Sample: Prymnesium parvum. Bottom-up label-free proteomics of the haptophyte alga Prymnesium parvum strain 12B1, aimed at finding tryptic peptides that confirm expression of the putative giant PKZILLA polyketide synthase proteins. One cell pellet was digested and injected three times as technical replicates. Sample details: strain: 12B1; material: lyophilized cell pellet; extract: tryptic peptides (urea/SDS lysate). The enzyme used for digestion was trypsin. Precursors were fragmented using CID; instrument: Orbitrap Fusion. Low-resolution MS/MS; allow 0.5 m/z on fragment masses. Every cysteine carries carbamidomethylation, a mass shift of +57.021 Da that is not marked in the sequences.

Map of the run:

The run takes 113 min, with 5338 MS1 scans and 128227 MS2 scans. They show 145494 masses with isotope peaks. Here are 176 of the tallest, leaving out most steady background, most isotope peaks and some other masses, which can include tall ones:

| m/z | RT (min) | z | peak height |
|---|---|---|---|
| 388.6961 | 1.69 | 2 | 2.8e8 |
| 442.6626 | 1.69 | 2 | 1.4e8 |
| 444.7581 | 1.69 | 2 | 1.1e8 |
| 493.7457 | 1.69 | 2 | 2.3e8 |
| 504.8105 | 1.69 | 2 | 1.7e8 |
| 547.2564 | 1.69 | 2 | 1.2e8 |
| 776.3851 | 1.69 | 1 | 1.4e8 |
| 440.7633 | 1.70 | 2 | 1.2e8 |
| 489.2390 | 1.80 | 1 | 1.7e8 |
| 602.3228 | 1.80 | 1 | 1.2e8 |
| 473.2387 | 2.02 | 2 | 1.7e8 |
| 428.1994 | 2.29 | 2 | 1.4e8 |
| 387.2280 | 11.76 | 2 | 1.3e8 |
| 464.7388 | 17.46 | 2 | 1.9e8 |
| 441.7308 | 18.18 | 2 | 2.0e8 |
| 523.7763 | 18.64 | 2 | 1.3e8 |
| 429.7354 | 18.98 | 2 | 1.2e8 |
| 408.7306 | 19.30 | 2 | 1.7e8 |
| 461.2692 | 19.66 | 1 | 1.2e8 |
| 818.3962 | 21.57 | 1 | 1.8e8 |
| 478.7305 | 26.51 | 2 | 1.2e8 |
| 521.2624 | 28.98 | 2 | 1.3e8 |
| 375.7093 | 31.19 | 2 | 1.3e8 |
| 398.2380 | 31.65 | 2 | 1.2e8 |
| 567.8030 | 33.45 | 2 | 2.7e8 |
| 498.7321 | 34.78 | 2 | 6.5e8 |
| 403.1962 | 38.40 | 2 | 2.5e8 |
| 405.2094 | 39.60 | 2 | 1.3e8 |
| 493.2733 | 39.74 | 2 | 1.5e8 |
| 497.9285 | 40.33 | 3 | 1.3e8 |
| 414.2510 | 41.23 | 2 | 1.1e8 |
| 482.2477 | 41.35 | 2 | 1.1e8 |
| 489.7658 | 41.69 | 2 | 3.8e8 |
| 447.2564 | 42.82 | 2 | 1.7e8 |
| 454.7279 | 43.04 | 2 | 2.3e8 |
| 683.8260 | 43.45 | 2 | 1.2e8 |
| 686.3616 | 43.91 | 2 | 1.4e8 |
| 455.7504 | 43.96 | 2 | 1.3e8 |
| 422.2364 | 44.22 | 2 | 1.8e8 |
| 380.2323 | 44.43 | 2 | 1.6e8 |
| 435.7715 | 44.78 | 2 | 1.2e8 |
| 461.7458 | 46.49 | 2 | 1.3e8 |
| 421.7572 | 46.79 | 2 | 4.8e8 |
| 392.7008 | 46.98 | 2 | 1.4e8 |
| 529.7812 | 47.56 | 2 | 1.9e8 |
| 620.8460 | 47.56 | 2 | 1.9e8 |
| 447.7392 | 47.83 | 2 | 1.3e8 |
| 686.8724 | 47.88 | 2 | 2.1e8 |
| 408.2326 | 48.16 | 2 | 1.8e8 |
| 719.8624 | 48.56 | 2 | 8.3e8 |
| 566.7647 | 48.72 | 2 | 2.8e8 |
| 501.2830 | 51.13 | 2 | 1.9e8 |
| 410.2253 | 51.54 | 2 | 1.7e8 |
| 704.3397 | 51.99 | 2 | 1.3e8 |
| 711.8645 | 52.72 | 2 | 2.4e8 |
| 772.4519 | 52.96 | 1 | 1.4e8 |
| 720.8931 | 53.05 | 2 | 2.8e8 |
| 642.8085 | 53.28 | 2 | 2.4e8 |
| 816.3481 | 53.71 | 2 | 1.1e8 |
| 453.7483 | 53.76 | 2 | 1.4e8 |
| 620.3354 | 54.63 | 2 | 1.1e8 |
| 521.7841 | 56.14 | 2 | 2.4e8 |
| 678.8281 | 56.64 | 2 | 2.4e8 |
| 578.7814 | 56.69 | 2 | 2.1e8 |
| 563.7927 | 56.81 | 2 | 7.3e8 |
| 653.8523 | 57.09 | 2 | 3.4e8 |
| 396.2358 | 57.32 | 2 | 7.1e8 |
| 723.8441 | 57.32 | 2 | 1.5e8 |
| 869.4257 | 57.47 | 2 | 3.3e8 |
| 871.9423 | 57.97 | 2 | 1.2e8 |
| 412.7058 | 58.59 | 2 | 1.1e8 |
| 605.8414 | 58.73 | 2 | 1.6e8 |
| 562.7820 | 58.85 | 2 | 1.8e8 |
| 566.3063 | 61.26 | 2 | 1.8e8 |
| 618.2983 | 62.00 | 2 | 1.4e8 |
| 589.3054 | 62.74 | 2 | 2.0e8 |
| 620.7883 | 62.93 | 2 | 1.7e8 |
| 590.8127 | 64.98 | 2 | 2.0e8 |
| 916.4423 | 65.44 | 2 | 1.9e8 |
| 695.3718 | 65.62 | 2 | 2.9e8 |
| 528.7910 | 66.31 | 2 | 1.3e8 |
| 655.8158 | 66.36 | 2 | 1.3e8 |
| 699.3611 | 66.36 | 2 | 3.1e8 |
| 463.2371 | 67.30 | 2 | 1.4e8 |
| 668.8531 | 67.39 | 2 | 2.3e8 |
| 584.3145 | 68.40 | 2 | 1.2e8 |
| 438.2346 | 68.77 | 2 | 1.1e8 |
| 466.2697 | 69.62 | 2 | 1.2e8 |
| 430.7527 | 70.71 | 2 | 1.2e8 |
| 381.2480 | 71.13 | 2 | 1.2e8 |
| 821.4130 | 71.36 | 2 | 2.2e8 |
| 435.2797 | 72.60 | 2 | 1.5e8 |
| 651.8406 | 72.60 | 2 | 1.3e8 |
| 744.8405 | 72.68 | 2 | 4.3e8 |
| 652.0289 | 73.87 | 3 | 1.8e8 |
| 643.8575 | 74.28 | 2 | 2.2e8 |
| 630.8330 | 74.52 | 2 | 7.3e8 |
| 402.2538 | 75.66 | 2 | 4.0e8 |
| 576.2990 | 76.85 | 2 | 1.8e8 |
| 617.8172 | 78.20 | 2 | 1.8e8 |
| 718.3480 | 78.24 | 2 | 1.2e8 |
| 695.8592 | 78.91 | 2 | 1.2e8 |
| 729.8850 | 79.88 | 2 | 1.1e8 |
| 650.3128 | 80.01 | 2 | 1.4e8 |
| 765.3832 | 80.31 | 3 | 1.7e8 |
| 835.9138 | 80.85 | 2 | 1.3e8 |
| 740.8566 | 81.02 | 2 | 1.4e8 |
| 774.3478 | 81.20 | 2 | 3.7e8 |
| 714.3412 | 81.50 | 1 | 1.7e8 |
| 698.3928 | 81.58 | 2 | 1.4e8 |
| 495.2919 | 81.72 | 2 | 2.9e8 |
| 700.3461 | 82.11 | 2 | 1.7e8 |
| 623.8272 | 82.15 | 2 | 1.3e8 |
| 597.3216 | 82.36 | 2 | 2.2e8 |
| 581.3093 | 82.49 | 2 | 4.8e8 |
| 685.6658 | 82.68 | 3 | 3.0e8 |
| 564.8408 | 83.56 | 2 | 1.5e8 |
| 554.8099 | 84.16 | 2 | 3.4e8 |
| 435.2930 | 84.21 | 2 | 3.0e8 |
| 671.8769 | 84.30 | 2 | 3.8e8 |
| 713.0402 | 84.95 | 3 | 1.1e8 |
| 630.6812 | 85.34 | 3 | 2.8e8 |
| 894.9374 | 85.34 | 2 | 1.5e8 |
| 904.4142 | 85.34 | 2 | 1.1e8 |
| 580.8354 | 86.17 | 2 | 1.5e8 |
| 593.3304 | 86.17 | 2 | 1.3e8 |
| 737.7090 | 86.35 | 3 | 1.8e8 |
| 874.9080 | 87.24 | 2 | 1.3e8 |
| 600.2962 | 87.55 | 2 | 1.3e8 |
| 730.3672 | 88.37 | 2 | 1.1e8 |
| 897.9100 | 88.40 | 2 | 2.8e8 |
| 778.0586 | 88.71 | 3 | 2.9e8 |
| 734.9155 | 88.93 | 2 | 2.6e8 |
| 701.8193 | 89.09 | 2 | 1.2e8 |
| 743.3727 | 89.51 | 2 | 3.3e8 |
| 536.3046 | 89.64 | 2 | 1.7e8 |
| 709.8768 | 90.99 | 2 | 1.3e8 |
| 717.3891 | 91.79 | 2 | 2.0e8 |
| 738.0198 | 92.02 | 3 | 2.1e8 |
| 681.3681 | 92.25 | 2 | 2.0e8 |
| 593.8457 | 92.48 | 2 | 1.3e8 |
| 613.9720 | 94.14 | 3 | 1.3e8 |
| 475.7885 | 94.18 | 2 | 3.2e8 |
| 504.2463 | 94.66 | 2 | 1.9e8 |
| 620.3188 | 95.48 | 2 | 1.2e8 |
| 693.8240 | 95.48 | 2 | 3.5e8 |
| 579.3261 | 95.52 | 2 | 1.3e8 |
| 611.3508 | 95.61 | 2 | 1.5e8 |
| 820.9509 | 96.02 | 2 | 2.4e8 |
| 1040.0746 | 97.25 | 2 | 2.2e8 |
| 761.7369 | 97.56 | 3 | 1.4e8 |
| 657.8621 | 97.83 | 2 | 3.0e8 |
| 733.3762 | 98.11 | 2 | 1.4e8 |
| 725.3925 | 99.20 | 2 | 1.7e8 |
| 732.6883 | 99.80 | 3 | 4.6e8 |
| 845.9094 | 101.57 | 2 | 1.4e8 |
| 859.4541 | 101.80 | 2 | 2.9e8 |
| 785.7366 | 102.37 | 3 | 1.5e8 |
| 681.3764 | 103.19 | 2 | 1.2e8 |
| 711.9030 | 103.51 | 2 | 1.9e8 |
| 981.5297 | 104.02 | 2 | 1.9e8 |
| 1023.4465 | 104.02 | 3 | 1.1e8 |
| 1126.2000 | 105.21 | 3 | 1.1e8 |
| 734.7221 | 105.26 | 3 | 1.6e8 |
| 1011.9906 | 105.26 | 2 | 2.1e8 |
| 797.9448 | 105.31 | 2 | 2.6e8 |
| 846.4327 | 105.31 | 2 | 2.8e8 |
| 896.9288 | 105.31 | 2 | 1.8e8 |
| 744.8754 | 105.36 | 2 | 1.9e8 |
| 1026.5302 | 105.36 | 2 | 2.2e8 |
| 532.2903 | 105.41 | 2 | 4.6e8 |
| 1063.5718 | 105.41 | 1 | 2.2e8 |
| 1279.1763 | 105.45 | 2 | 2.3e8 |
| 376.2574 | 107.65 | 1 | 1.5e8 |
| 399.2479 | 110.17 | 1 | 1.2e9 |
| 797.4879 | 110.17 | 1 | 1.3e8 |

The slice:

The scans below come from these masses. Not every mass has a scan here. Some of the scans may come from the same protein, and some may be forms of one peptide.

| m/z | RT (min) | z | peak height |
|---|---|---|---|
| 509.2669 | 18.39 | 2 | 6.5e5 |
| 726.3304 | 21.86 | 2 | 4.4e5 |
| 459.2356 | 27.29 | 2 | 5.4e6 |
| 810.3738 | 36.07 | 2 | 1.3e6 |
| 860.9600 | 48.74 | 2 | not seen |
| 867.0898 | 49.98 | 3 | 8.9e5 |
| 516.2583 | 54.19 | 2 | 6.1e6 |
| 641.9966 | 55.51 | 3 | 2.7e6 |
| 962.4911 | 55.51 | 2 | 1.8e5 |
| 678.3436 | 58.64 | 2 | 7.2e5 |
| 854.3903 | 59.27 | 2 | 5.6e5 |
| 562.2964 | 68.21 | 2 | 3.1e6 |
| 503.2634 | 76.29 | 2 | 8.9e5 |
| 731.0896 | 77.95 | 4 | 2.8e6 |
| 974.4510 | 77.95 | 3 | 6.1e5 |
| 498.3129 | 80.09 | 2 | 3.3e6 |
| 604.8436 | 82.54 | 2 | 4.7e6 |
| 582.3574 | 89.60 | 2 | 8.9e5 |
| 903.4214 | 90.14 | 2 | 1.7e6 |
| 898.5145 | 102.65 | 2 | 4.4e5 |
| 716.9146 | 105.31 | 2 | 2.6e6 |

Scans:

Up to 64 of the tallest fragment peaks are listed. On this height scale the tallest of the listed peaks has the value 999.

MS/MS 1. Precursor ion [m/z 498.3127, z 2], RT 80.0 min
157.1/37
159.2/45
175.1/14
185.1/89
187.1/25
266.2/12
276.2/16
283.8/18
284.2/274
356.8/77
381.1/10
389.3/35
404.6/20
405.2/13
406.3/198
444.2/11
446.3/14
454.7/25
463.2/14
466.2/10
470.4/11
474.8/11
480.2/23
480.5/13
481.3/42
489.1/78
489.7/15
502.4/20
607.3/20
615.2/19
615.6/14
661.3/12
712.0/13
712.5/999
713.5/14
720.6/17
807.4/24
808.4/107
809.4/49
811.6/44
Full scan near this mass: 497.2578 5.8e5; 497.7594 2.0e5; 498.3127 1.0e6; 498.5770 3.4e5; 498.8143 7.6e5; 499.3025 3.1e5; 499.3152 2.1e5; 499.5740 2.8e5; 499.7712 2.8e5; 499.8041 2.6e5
Ions assigned: y3 (389.3), y6 (712.5), y6^2 (356.8), y7 (811.6), y7^2 (406.3), b2 (185.1), b3 (284.2), b6 (607.3), y6+i (713.5)
Interpretation: SPVPLLLTR
Confidence in the match: confident, 99%
Source protein: Autophagy-related protein 9 (AB1Y20_008658, A0AB34ITV7)

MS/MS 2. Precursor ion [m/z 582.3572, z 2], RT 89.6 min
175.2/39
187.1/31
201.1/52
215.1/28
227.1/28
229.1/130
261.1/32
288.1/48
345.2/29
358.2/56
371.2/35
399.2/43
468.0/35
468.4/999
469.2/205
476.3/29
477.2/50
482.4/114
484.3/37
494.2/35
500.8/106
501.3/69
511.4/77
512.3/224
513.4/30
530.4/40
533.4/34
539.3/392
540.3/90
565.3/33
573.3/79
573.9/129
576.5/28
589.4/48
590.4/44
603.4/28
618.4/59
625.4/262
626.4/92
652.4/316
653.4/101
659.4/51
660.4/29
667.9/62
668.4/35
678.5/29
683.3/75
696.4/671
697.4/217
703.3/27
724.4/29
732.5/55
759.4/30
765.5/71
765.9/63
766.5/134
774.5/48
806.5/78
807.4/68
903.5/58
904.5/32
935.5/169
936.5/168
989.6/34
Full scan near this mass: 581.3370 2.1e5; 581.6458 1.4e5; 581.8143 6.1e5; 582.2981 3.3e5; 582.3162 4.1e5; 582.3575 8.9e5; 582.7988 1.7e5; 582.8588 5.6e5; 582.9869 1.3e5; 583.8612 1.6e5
Ions assigned: y1 (175.2), y4 (468.4), y5 (539.3), y6 (652.4), b4 (399.2), b5 (512.3), b6 (625.4), b7 (696.4), b10 (989.6), b7-H2O (678.5), a5 (484.3), a7 (668.4), y4+i (469.2), b5+i (513.4), y5+i (540.3), b6+i (626.4), y6+i (653.4), b7+i (697.4)
Interpretation: LGDLLLAPPVR
Confidence in the match: probable, 95%
Source protein: Uncharacterized protein (AB1Y20_002066, A0AB34J9B3)

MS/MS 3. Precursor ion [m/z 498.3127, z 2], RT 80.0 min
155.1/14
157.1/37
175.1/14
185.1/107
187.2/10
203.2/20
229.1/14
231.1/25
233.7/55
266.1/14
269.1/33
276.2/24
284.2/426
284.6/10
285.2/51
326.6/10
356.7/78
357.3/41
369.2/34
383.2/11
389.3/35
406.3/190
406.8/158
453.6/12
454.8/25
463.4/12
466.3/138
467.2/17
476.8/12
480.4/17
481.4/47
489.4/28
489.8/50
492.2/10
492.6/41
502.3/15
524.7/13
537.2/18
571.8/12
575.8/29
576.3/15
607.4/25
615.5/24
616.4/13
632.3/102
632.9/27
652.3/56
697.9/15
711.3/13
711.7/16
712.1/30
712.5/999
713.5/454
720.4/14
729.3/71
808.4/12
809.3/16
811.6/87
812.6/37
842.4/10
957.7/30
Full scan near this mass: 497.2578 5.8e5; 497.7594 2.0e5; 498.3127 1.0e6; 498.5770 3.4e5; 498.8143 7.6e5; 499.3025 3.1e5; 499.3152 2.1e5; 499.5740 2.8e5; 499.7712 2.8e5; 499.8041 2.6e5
The same precursor as scan 1 and at about the same time. The peaks in common include scan 1's b2, b3, b6, y3, y6, y6^2, y7 and y7^2.
Ions assigned: y2 (276.2), y3 (389.3), y5 (615.5), y6 (712.5), y6^2 (356.7), y7 (811.6), y7^2 (406.3), y8^2 (454.8), b2 (185.1), b3 (284.2), b6 (607.4), a5 (466.3), precursor-H2O^2 (489.4), y5+i (616.4), y6+i (713.5), y7+i (812.6)
Interpretation: SPVPLLLTR
Confidence in the match: confident, 99%
Source protein: Autophagy-related protein 9 (AB1Y20_008658, A0AB34ITV7)

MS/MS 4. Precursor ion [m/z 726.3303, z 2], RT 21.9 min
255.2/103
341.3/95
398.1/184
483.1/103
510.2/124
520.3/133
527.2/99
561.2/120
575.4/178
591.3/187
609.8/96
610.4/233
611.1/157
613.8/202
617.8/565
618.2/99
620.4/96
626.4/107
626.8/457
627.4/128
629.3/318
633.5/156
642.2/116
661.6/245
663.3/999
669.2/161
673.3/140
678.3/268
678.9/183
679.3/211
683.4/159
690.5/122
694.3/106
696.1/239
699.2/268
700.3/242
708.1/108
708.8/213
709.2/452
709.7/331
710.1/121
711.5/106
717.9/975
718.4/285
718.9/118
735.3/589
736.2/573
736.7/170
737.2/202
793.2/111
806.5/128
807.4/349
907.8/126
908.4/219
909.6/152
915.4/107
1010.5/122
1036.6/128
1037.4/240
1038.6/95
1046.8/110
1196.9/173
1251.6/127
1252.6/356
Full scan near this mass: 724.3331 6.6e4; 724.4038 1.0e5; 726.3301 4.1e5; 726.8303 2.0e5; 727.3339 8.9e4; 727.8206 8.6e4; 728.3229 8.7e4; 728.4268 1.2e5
Ions assigned: y4 (520.3), y5 (591.3), y6 (678.3), y7 (735.3), y8 (806.5), y10 (1036.6), y13 (1251.6), y13^2 (626.8), b5-H2O (398.1), b6-H2O (527.2)
Interpretation: TVGGTETAGSAEESR
Confidence in the match: confident, 99%
Source protein: Uncharacterized protein (AB1Y20_002066, A0AB34J9B3)

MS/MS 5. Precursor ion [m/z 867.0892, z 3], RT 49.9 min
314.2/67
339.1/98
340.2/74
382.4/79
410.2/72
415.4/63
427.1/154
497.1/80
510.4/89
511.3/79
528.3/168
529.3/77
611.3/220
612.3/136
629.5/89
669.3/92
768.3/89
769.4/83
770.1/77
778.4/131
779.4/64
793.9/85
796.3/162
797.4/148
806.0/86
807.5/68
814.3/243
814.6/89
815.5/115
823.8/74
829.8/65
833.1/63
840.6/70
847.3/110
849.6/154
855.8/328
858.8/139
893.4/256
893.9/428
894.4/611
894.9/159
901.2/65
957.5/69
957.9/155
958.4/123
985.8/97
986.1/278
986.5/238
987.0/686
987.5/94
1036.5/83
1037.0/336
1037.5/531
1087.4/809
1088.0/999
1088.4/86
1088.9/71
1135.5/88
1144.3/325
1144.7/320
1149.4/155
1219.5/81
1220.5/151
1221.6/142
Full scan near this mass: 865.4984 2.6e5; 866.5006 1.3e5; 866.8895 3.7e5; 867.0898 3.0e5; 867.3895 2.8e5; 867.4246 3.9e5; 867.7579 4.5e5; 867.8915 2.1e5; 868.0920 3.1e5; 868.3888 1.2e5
Ions assigned: y19^2 (957.5), y20^2 (986.1), y21^2 (1037.0), y22^2 (1087.4), b4 (314.2), b5 (427.1), b6 (528.3), b21^2 (958.4), b5-NH3 (410.2), b8-NH3 (669.3), b10-NH3 (894.4), b7-H2O or y5-NH3 (611.3), b9-H2O or y7-H2O (796.3), y7 or b9 (814.3), y18^2 or b20^2 (893.9), b6+i (529.3)
Interpretation: GGAQLTTGQPAVSTGSTAEAEGERPAR
Confidence in the match: possible, 60%
Source protein: Uncharacterized protein (AB1Y20_002960, A0AB34JBU8), if the peptide is right

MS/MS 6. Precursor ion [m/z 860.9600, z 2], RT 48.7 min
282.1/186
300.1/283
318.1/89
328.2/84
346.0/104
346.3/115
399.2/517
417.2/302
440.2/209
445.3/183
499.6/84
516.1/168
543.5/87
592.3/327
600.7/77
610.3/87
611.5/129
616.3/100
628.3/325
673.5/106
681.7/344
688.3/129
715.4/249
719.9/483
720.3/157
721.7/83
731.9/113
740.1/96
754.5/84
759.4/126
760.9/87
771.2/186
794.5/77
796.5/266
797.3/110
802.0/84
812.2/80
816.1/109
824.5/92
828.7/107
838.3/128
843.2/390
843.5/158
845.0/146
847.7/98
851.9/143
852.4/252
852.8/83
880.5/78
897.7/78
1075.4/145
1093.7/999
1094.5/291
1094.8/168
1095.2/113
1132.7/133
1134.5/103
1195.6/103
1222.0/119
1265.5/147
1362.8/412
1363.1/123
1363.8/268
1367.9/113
Ions assigned: y4 (440.2), y8 (796.5), y11 (1093.7), y14 (1362.8), y14^2 (681.7), b9 (824.5), y9-NH3 (880.5), b7-H2O or y6-H2O (610.3), y6 or b7 (628.3), precursor-H2O^2 (851.9), y8+i (797.3)
Interpretation: VSTAPATPVTPASTPPAR
Confidence in the match: probable, 90%
Source protein: cGMP-dependent protein kinase (AB1Y20_009593, A0AB34K668)

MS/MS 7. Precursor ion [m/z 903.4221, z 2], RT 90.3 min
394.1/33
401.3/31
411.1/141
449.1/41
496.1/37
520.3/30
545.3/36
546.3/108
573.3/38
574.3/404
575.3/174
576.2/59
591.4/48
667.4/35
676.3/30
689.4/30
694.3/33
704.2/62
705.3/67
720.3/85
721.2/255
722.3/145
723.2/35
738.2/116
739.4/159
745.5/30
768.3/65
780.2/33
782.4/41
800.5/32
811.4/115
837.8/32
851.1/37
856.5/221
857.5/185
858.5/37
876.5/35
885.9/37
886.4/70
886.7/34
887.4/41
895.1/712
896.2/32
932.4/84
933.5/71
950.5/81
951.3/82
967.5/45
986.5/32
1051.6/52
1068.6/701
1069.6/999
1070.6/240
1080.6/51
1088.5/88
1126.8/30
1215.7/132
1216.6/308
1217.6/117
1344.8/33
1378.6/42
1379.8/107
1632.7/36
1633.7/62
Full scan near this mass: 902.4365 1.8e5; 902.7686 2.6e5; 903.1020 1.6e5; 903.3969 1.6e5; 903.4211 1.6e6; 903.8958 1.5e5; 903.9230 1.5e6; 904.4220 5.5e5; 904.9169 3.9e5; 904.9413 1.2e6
Ions assigned: y3 (401.3), y8 (856.5), y10 (1068.6), y11 (1215.7), y12 (1378.6), y14^2 (811.4), b5 (591.4), b6 (738.2), b8 (950.5), y7-NH3 (782.4), y10-NH3 (1051.6), b4-NH3 (411.1), b5-NH3 (574.3), b6-H2O (720.3), b6-NH3 (721.2), b8-H2O (932.4), b11-NH3 (1216.6), b5-NH3+i (575.3), b6-NH3+i (722.3), b11-NH3+i (1217.6)
Interpretation: QGNQYFPDGPEGDLLR
Confidence in the match: probable, 90%
Source protein: Autophagy-related protein 9 (AB1Y20_008658, A0AB34ITV7)

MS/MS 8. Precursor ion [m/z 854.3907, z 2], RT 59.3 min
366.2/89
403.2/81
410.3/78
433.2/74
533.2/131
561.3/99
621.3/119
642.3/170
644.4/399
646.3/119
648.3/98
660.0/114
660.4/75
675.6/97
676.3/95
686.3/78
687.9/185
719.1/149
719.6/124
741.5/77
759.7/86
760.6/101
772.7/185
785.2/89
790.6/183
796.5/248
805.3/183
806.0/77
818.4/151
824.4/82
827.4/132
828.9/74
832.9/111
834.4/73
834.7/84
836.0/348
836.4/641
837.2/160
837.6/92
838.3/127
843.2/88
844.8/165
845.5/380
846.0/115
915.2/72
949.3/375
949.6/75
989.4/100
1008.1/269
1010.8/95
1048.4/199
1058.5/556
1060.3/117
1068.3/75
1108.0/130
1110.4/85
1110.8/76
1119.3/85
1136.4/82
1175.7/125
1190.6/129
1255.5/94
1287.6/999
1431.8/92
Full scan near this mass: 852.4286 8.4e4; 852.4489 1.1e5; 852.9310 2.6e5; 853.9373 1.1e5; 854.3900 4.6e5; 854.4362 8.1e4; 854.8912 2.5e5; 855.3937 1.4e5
Ions assigned: y5 (533.2), y6 (648.3), y7 (719.1), y8 (834.4), y9 (949.3), y10 (1048.4), y11 (1119.3), y12 (1190.6), y13 (1287.6), y13^2 (644.4), y14^2 (687.9), y15 (1431.8), b7 (660.4), b10 (989.4), b11 (1060.3), b4-H2O (403.2), b7-H2O (642.3), b8-H2O (741.5), a6 (561.3), precursor-H2O^2 (845.5)
Interpretation: YLGSPAAVDDADEASAR
Confidence in the match: confident, 99%
Source protein: NADP-dependent oxidoreductase domain-containing protein (AB1Y20_004004, A0AB34J866)

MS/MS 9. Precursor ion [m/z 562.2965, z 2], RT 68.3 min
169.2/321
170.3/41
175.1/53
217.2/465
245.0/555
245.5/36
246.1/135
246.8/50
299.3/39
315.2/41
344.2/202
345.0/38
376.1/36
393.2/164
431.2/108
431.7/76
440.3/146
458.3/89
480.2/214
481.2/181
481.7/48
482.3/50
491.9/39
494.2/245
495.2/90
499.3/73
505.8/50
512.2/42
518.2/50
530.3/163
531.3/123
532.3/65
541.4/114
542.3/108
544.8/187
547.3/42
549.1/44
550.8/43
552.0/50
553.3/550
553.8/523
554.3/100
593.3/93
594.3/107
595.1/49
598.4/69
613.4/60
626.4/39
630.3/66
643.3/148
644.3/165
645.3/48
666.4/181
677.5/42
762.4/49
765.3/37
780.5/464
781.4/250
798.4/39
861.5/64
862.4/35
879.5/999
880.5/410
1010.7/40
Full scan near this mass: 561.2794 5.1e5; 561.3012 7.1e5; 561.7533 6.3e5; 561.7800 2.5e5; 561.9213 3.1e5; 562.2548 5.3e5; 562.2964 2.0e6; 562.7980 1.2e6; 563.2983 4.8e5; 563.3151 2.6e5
Ions assigned: y1 (175.1), y2 (246.1), y3 (393.2), y4 (494.2), y6 (666.4), y7 (780.5), y8 (879.5), y9^2 (505.8), b2 (245.0), b3 (344.2), b4 (458.3), b6 (630.3), y3-NH3 (376.1), y5-H2O (547.3), y7-H2O (762.4), y8-H2O^2 (431.2), b4-H2O (440.3), b5-H2O (541.4), b6-NH3 (613.4), a2 (217.2), precursor-H2O^2 (553.3), y4+i (495.2), y7+i (781.4), y8+i (880.5)
Interpretation: LMVNTATFAR
Confidence in the match: confident, 99%
Source protein: Autophagy-related protein 9 (AB1Y20_008658, A0AB34ITV7)

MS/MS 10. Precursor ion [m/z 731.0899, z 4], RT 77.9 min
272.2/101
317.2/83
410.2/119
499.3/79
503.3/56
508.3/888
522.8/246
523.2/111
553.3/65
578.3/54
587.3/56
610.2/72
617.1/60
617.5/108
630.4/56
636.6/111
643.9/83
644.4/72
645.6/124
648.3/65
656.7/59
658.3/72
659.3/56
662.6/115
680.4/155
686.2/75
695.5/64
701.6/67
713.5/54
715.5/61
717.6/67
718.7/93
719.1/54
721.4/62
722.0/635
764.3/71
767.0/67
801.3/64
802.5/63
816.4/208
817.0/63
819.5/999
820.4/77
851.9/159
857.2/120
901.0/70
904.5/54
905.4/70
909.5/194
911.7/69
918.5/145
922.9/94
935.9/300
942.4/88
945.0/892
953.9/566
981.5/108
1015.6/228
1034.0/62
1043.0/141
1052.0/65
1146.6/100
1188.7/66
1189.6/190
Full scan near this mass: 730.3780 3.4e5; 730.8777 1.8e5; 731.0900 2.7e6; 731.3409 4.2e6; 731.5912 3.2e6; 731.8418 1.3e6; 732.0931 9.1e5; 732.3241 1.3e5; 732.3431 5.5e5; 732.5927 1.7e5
Ions assigned: y3 (317.2), y5 (503.3), y6 (617.5), y8 (819.5), y8^2 (410.2), y9 (918.5), y10 (1015.6), y10^2 (508.3), y14^2 (767.0), y15^2 (816.4), y16^2 (851.9), y17^2 (909.5), y19^2 (981.5), y22^2 (1189.6), b12^2 (610.2), b13^2 (645.6), b14^2 (695.5), b18^2 (953.9), b20^2 (1052.0), y7-NH3 (715.5), b9-H2O (942.4), b18-H2O^2 (945.0), b20-H2O^2 (1043.0), y8+i (820.4)
Interpretation: EGGGKDDWDGSDAVRPYTPVSDNSVLGK
Confidence in the match: probable, 90%
Source protein: NADH-cytochrome b5 reductase (AB1Y20_009345, A0AB34K1W3)

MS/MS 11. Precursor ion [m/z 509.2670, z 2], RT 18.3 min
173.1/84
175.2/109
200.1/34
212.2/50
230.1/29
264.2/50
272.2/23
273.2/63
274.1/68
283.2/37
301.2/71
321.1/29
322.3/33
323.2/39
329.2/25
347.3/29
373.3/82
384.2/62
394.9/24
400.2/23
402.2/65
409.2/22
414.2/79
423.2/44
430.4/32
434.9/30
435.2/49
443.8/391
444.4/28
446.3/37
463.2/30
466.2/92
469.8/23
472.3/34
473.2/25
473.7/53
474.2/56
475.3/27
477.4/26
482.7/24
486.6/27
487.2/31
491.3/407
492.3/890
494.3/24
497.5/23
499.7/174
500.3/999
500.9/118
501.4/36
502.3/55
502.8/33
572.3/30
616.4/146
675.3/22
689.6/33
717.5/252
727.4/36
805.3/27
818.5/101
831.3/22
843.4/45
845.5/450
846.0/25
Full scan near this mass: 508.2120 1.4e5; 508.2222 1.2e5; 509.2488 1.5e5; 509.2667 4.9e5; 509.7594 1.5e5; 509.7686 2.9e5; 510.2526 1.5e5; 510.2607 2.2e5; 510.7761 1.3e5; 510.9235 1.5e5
Ions assigned: y1 (175.2), y3 (373.3), y4 (502.3), y5 (616.4), y6 (717.5), y8 (845.5), b2 (173.1), b3 (230.1), b4 (301.2), b5 (402.2), b9 (843.4), b3-H2O (212.2), b4-H2O (283.2), b5-H2O (384.2), b8-NH3 (727.4), a4 (273.2), precursor-H2O^2 (500.3)
Interpretation: ATGATNEVVR
Confidence in the match: confident, 99%
Source protein: NADP-dependent oxidoreductase domain-containing protein (AB1Y20_004004, A0AB34J866)

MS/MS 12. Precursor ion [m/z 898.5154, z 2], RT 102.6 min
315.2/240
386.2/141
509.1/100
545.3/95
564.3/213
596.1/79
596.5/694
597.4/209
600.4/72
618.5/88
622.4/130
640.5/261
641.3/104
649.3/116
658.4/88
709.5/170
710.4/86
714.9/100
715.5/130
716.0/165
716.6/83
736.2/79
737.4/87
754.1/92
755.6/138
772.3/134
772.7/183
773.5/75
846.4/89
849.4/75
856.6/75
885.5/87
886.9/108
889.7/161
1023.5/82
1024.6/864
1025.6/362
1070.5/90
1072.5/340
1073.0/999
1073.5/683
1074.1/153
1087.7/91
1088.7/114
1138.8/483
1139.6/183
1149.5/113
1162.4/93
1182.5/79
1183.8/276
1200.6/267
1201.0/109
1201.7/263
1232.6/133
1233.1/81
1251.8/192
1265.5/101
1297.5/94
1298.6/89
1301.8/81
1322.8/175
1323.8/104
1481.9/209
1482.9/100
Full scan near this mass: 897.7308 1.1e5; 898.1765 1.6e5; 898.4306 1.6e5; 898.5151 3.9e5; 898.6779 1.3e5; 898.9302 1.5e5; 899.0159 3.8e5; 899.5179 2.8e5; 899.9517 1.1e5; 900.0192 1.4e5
Ions assigned: y3 (315.2), y4 (386.2), y6 (596.5), y7 (709.5), y8 (856.6), y10 (1024.6), y11 (1138.8), y12 (1251.8), y13 (1322.8), b6 (545.3), b7 (658.4), b8 (772.7), b11 (1087.7), b12 (1200.6), b15 (1481.9), b7-H2O (640.5), b8-NH3 (755.6), b11-NH3 (1070.5), b12-H2O (1182.5), b12-NH3 (1183.8), precursor-H2O^2 (889.7), y6+i (597.4), y7+i (710.4), b8+i (773.5), y10+i (1025.6), y13+i (1323.8), b15+i (1482.9)
Interpretation: ASTTLALNPAFIPIAPAK
Confidence in the match: confident, 99%
Source protein: Uncharacterized protein (AB1Y20_004144, A0AB34J8B2)

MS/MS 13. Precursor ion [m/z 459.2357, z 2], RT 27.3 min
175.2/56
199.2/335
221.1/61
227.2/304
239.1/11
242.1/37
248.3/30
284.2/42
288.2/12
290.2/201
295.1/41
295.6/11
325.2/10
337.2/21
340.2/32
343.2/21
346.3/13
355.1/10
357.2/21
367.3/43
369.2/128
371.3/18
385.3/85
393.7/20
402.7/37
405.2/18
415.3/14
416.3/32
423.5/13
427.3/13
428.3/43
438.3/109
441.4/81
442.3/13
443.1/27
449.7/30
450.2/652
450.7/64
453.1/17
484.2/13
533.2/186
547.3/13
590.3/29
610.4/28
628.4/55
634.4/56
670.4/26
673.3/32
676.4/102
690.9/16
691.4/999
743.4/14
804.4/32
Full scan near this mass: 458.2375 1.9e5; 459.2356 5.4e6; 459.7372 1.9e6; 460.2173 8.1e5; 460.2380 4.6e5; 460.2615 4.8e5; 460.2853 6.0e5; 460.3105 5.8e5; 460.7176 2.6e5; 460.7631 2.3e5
Ions assigned: y1 (175.2), y2 (290.2), y3 (405.2), y5 (533.2), y6 (634.4), y7 (691.4), y8 (804.4), y8^2 (402.7), b2 (227.2), b3 (284.2), b4 (385.3), b7 (628.4), b8 (743.4), y7-H2O (673.3), b4-H2O (367.3), b5-H2O (438.3), b7-H2O (610.4), a2 (199.2), precursor-H2O^2 (450.2)
Interpretation: LLGTAGDDR
Confidence in the match: confident, 99%
Source protein: NADH-cytochrome b5 reductase (AB1Y20_009345, A0AB34K1W3)

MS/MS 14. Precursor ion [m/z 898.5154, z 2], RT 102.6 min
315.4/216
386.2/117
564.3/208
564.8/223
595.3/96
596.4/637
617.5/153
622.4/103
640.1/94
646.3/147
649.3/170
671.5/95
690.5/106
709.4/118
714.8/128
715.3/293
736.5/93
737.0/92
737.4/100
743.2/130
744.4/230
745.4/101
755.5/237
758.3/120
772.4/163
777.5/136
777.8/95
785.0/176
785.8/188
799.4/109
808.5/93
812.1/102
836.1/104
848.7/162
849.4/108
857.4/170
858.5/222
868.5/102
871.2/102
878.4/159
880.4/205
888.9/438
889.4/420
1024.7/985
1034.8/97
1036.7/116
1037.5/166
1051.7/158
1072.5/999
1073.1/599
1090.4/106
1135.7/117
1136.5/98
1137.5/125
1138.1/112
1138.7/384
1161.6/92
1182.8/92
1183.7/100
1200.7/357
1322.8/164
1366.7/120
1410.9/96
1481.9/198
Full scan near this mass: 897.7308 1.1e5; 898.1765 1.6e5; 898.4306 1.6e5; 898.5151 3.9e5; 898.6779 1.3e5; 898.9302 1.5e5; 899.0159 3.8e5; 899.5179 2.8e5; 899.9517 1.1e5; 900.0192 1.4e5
Same precursor as scan 12 and at about the same time. The peaks in common include scan 12's b15, y3, y4, y6, y7, y10, y11 and y13.
Ions assigned: y3 (315.4), y4 (386.2), y6 (596.4), y7 (709.4), y10 (1024.7), y11 (1138.7), y13 (1322.8), b8 (772.4), b12 (1200.7), b14 (1410.9), b15 (1481.9), b8-NH3 (755.5), b12-NH3 (1183.7), a8 (744.4), precursor-H2O^2 (889.4)
Interpretation: ASTTLALNPAFIPIAPAK
Confidence in the match: probable, 90%
Source protein: Uncharacterized protein (AB1Y20_004144, A0AB34J8B2)

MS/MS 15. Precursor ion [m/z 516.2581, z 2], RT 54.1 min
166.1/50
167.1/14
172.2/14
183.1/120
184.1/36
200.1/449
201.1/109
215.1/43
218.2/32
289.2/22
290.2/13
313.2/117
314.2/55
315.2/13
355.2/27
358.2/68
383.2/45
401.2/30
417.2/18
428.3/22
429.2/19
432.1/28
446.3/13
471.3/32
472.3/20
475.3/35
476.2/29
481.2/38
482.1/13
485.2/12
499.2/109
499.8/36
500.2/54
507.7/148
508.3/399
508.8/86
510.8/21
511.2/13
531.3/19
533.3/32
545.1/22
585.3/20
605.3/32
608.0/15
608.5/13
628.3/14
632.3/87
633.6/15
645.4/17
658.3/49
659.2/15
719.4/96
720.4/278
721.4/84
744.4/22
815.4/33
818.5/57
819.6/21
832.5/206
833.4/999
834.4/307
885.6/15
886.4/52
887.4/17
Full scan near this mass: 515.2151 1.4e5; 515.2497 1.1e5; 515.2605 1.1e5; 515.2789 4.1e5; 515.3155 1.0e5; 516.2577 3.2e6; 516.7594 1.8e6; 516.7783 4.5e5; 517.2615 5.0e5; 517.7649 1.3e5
Ions assigned: y2 (218.2), y3 (289.2), y4 (475.3), y6 (719.4), y7 (832.5), b2 (200.1), b3 (313.2), b4 (428.3), y7-NH3 (815.4), b2-NH3 (183.1)
Interpretation: AQLDEWAAK
Confidence in the match: confident, 99%
Source protein: NADH-cytochrome b5 reductase (AB1Y20_009345, A0AB34K1W3)

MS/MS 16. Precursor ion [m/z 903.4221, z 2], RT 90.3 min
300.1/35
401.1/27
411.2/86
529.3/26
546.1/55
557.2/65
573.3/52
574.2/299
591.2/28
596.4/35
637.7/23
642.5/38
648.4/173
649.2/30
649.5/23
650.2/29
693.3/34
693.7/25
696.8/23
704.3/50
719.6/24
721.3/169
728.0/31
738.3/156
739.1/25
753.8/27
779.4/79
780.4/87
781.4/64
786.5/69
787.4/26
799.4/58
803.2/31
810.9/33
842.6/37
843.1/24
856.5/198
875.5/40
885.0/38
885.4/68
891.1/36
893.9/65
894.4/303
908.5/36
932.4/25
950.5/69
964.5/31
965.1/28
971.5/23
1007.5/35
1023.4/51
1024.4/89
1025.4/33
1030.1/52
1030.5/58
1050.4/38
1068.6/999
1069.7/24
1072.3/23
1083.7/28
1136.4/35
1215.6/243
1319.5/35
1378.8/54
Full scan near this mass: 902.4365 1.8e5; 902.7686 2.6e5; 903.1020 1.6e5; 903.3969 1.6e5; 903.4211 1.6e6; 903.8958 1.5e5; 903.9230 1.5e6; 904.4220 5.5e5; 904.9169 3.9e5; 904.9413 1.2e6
Same precursor as scan 7 and at about the same time. Recurring here: scan 7's b5, b6, b8, y8, y10, y11, y12 and y14^2.
Ions assigned: y7 (799.4), y8 (856.5), y9 (971.5), y10 (1068.6), y11 (1215.6), y12 (1378.8), y14^2 (810.9), b5 (591.2), b6 (738.3), b8 (950.5), b9 (1007.5), y10-H2O (1050.4), b4-NH3 (411.2), b5-NH3 (574.2), b6-NH3 (721.3), b8-H2O (932.4), precursor-H2O^2 (894.4), y10+i (1069.7)
Interpretation: QGNQYFPDGPEGDLLR
Confidence in the match: confident, 99%
Source protein: Autophagy-related protein 9 (AB1Y20_008658, A0AB34ITV7)

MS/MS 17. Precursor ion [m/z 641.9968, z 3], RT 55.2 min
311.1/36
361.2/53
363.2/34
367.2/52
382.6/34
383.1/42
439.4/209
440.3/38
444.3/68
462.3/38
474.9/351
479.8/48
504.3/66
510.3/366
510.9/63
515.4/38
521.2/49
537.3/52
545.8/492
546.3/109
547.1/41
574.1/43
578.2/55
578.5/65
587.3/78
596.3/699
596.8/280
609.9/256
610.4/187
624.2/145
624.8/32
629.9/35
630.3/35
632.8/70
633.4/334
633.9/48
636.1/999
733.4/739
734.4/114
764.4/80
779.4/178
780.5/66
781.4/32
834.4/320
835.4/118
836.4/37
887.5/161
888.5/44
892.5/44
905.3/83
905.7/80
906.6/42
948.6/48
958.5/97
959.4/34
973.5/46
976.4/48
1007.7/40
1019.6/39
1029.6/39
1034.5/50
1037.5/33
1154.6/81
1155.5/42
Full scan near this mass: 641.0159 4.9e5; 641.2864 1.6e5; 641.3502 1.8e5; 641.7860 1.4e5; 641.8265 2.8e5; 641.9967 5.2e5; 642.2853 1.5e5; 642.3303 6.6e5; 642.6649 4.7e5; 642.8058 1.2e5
Ions assigned: y3 (363.2), y5 (521.2), y7 (733.4), y8 (834.4), y9 (905.3), y10 (976.4), b8 (764.4), b9^2 (439.4), b10 (948.6), b10^2 (474.9), b11 (1019.6), b11^2 (510.3), b12^2 (545.8), b13^2 (596.3), y5-NH3 (504.3), y9-H2O (887.5), y10-H2O (958.5), y7+i (734.4), y8+i (835.4), y10-H2O+i (959.4)
Interpretation: ARPAPEAALAAATPDSATSR
Confidence in the match: probable, 90%
Source protein: Autophagy-related protein 9 (AB1Y20_008658, A0AB34ITV7)

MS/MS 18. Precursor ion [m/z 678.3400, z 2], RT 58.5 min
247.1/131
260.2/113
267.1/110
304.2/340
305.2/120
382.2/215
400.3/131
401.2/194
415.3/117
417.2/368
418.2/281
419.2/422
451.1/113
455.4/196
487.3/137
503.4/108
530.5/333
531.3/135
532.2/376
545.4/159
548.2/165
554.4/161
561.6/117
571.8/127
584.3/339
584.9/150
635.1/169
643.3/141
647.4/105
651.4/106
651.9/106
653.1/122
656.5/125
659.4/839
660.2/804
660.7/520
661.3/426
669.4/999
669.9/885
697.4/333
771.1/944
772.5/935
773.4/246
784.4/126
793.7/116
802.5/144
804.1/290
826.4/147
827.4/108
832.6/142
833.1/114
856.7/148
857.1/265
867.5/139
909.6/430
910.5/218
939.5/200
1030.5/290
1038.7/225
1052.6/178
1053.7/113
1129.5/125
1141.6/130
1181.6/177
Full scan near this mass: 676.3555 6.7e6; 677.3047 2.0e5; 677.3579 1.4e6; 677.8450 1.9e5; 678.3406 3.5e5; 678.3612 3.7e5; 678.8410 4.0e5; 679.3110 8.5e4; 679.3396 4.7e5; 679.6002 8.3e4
Ions assigned: y2 (304.2), y3 (417.2), y4 (530.5), y5 (659.4), y6 (772.5), y7 (909.6), y7^2 (455.4), y8 (1038.7), y10^2 (635.1), b5 (584.3), b6 (697.4), b7 (826.4), b8 (939.5), b9 (1052.6), b10 (1181.6), y3-NH3 (400.3), a4 (419.2), precursor-H2O^2 (669.4), y4+i (531.3), y6+i (773.4), y7+i (910.5), b9+i (1053.7)
Interpretation: STEEHLELLER
Confidence in the match: confident, 99%
Source protein: Uncharacterized protein (AB1Y20_002960, A0AB34JBU8)

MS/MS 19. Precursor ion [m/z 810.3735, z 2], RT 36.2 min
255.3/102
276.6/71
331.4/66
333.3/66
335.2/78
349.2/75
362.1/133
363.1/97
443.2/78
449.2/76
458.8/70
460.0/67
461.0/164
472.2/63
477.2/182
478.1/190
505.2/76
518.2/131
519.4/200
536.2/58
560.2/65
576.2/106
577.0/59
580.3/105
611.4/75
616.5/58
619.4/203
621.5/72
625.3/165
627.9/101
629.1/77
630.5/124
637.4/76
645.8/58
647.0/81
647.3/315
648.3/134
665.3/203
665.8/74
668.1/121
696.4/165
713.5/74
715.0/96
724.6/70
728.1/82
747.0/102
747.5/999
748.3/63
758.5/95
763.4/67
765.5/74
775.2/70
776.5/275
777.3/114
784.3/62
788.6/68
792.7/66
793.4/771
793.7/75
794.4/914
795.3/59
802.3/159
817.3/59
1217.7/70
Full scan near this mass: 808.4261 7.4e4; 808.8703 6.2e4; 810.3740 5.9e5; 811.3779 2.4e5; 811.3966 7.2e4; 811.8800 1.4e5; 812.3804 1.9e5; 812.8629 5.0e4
Ions assigned: none made
Interpretation: unknown

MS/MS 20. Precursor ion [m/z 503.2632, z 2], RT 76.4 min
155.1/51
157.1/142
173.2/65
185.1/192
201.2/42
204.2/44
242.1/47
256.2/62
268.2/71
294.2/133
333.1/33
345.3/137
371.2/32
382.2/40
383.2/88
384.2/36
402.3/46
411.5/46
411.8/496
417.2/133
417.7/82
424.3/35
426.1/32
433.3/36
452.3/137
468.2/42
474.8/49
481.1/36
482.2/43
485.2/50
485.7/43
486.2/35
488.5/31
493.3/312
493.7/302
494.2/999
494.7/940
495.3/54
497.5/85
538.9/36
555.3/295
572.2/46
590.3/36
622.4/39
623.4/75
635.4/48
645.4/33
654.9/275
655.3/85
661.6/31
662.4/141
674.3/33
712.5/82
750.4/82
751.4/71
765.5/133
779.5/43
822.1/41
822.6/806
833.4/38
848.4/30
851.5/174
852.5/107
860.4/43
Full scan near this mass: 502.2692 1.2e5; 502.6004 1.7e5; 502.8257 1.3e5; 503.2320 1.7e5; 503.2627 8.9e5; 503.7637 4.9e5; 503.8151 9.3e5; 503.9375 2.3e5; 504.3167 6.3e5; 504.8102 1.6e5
Ions assigned: y2 (294.2), y5 (635.4), y6 (750.4), y7 (851.5), b2 (155.1), b3 (256.2), b4 (371.2), b7 (712.5), y7-H2O (833.4), y7-H2O^2 (417.2), b5-H2O (468.2), precursor-H2O^2 (494.2), y7+i (852.5)
Interpretation: GPTDDLIFK
Confidence in the match: confident, 99%
Source protein: Autophagy-related protein 9 (AB1Y20_008658, A0AB34ITV7)

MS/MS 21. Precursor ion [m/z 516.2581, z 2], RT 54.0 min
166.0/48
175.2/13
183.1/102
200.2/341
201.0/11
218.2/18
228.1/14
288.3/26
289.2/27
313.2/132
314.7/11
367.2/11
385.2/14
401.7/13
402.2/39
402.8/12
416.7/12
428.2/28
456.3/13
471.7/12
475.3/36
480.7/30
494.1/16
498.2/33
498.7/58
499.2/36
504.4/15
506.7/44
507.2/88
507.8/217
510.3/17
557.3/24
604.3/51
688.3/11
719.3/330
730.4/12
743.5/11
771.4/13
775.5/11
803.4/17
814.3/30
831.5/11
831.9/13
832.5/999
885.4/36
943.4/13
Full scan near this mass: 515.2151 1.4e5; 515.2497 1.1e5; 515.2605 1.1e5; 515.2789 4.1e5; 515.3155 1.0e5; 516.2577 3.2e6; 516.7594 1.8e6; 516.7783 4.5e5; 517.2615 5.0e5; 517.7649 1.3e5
The same precursor as scan 15 and at about the same time. Recurring here: scan 15's b3, b4, y2, y3, y4, y6 and y7.
Ions assigned: y2 (218.2), y3 (289.2), y4 (475.3), y5 (604.3), y6 (719.3), y7 (832.5), y8^2 (480.7), b3 (313.2), b4 (428.2), b5 (557.3), b7 (814.3), b8 (885.4), b2-NH3 (183.1), b2 or y2-H2O (200.2), precursor-H2O^2 (507.2)
Interpretation: AQLDEWAAK
Confidence in the match: confident, 99%
Source protein: NADH-cytochrome b5 reductase (AB1Y20_009345, A0AB34K1W3)

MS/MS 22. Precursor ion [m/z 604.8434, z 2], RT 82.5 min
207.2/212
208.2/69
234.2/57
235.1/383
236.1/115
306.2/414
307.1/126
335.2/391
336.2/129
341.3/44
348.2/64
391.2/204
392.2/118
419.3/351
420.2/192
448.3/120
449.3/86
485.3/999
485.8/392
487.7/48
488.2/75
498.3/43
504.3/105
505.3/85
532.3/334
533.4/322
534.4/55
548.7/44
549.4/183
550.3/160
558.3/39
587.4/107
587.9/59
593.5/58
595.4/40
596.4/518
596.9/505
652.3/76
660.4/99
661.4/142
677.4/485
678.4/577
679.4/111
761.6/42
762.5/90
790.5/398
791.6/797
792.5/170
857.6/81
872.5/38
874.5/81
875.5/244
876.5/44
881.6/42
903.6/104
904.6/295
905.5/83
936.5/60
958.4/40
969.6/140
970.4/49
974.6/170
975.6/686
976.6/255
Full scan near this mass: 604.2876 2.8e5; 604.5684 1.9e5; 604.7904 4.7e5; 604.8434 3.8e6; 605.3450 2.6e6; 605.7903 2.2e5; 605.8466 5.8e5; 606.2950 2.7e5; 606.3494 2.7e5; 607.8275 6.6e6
Ions assigned: y2 (234.2), y3 (335.2), y4 (448.3), y5 (549.4), y6 (677.4), y7 (790.5), y8 (903.6), y9 (974.6), y9^2 (487.7), b2 (235.1), b3 (306.2), b4 (419.3), b5 (532.3), b6 (660.4), b7 (761.6), b8 (874.5), b9 (975.6), b8-NH3 (857.6), a2 (207.2), a4 (391.2), a5 (504.3), b9+i (976.6)
Interpretation: YAALIQTLTSK
Confidence in the match: confident, 99%
Source protein: Dynein light chain roadblock (AB1Y20_003517, A0AB34J6V7)

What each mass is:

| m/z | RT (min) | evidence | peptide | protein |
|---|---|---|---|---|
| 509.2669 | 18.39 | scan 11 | ATGATNEVVR | NADP-dependent oxidoreductase domain-containing protein (A0AB34J866) |
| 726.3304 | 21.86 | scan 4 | TVGGTETAGSAEESR | Uncharacterized protein (A0AB34J9B3) |
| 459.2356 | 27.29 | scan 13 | LLGTAGDDR | NADH-cytochrome b5 reductase (A0AB34K1W3) |
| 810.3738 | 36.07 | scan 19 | unknown | - |
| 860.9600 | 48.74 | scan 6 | VSTAPATPVTPASTPPAR | cGMP-dependent protein kinase (A0AB34K668) |
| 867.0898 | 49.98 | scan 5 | GGAQLTTGQPAVSTGSTAEAEGERPAR (uncertain) | Uncharacterized protein (A0AB34JBU8), if the peptide is right |
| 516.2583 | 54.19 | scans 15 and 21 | AQLDEWAAK | NADH-cytochrome b5 reductase (A0AB34K1W3) |
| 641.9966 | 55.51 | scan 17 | ARPAPEAALAAATPDSATSR | Autophagy-related protein 9 (A0AB34ITV7) |
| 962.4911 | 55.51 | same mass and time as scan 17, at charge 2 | ARPAPEAALAAATPDSATSR | Autophagy-related protein 9 (A0AB34ITV7) |
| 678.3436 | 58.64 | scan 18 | STEEHLELLER | Uncharacterized protein (A0AB34JBU8) |
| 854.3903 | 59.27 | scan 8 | YLGSPAAVDDADEASAR | NADP-dependent oxidoreductase domain-containing protein (A0AB34J866) |
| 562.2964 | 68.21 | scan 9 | LMVNTATFAR | Autophagy-related protein 9 (A0AB34ITV7) |
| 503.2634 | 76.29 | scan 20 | GPTDDLIFK | Autophagy-related protein 9 (A0AB34ITV7) |
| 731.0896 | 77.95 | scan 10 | EGGGKDDWDGSDAVRPYTPVSDNSVLGK | NADH-cytochrome b5 reductase (A0AB34K1W3) |
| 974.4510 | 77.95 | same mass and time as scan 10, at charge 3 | EGGGKDDWDGSDAVRPYTPVSDNSVLGK | NADH-cytochrome b5 reductase (A0AB34K1W3) |
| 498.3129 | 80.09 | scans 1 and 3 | SPVPLLLTR | Autophagy-related protein 9 (A0AB34ITV7) |
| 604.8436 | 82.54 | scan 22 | YAALIQTLTSK | Dynein light chain roadblock (A0AB34J6V7) |
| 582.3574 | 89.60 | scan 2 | LGDLLLAPPVR | Uncharacterized protein (A0AB34J9B3) |
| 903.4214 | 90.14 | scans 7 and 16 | QGNQYFPDGPEGDLLR | Autophagy-related protein 9 (A0AB34ITV7) |
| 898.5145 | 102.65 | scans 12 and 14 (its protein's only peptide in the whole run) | ASTTLALNPAFIPIAPAK | Uncharacterized protein (A0AB34J8B2) (rests on one peptide) |
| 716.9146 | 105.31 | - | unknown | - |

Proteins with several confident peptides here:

- Scans 1, 3, 7, 9, 16, 17 and 20: 5 peptides of Autophagy-related protein 9 (AB1Y20_008658, A0AB34ITV7). These scans cover residues 195-210, 213-222, 230-238, 309-317 and 417-436 of its 443 residues.
- Scans 2 and 4: 2 peptides of Uncharacterized protein (AB1Y20_002066, A0AB34J9B3). These scans cover residues 67-77 and 366-380 of its 392 residues.
- Scans 8 and 11: 2 peptides of NADP-dependent oxidoreductase domain-containing protein (AB1Y20_004004, A0AB34J866). These scans cover residues 71-80 and 334-350 of its 475 residues.
- Scans 10, 13, 15 and 21: 3 peptides of NADH-cytochrome b5 reductase (AB1Y20_009345, A0AB34K1W3). These scans cover residues 63-90, 156-164 and 182-190 of its 284 residues.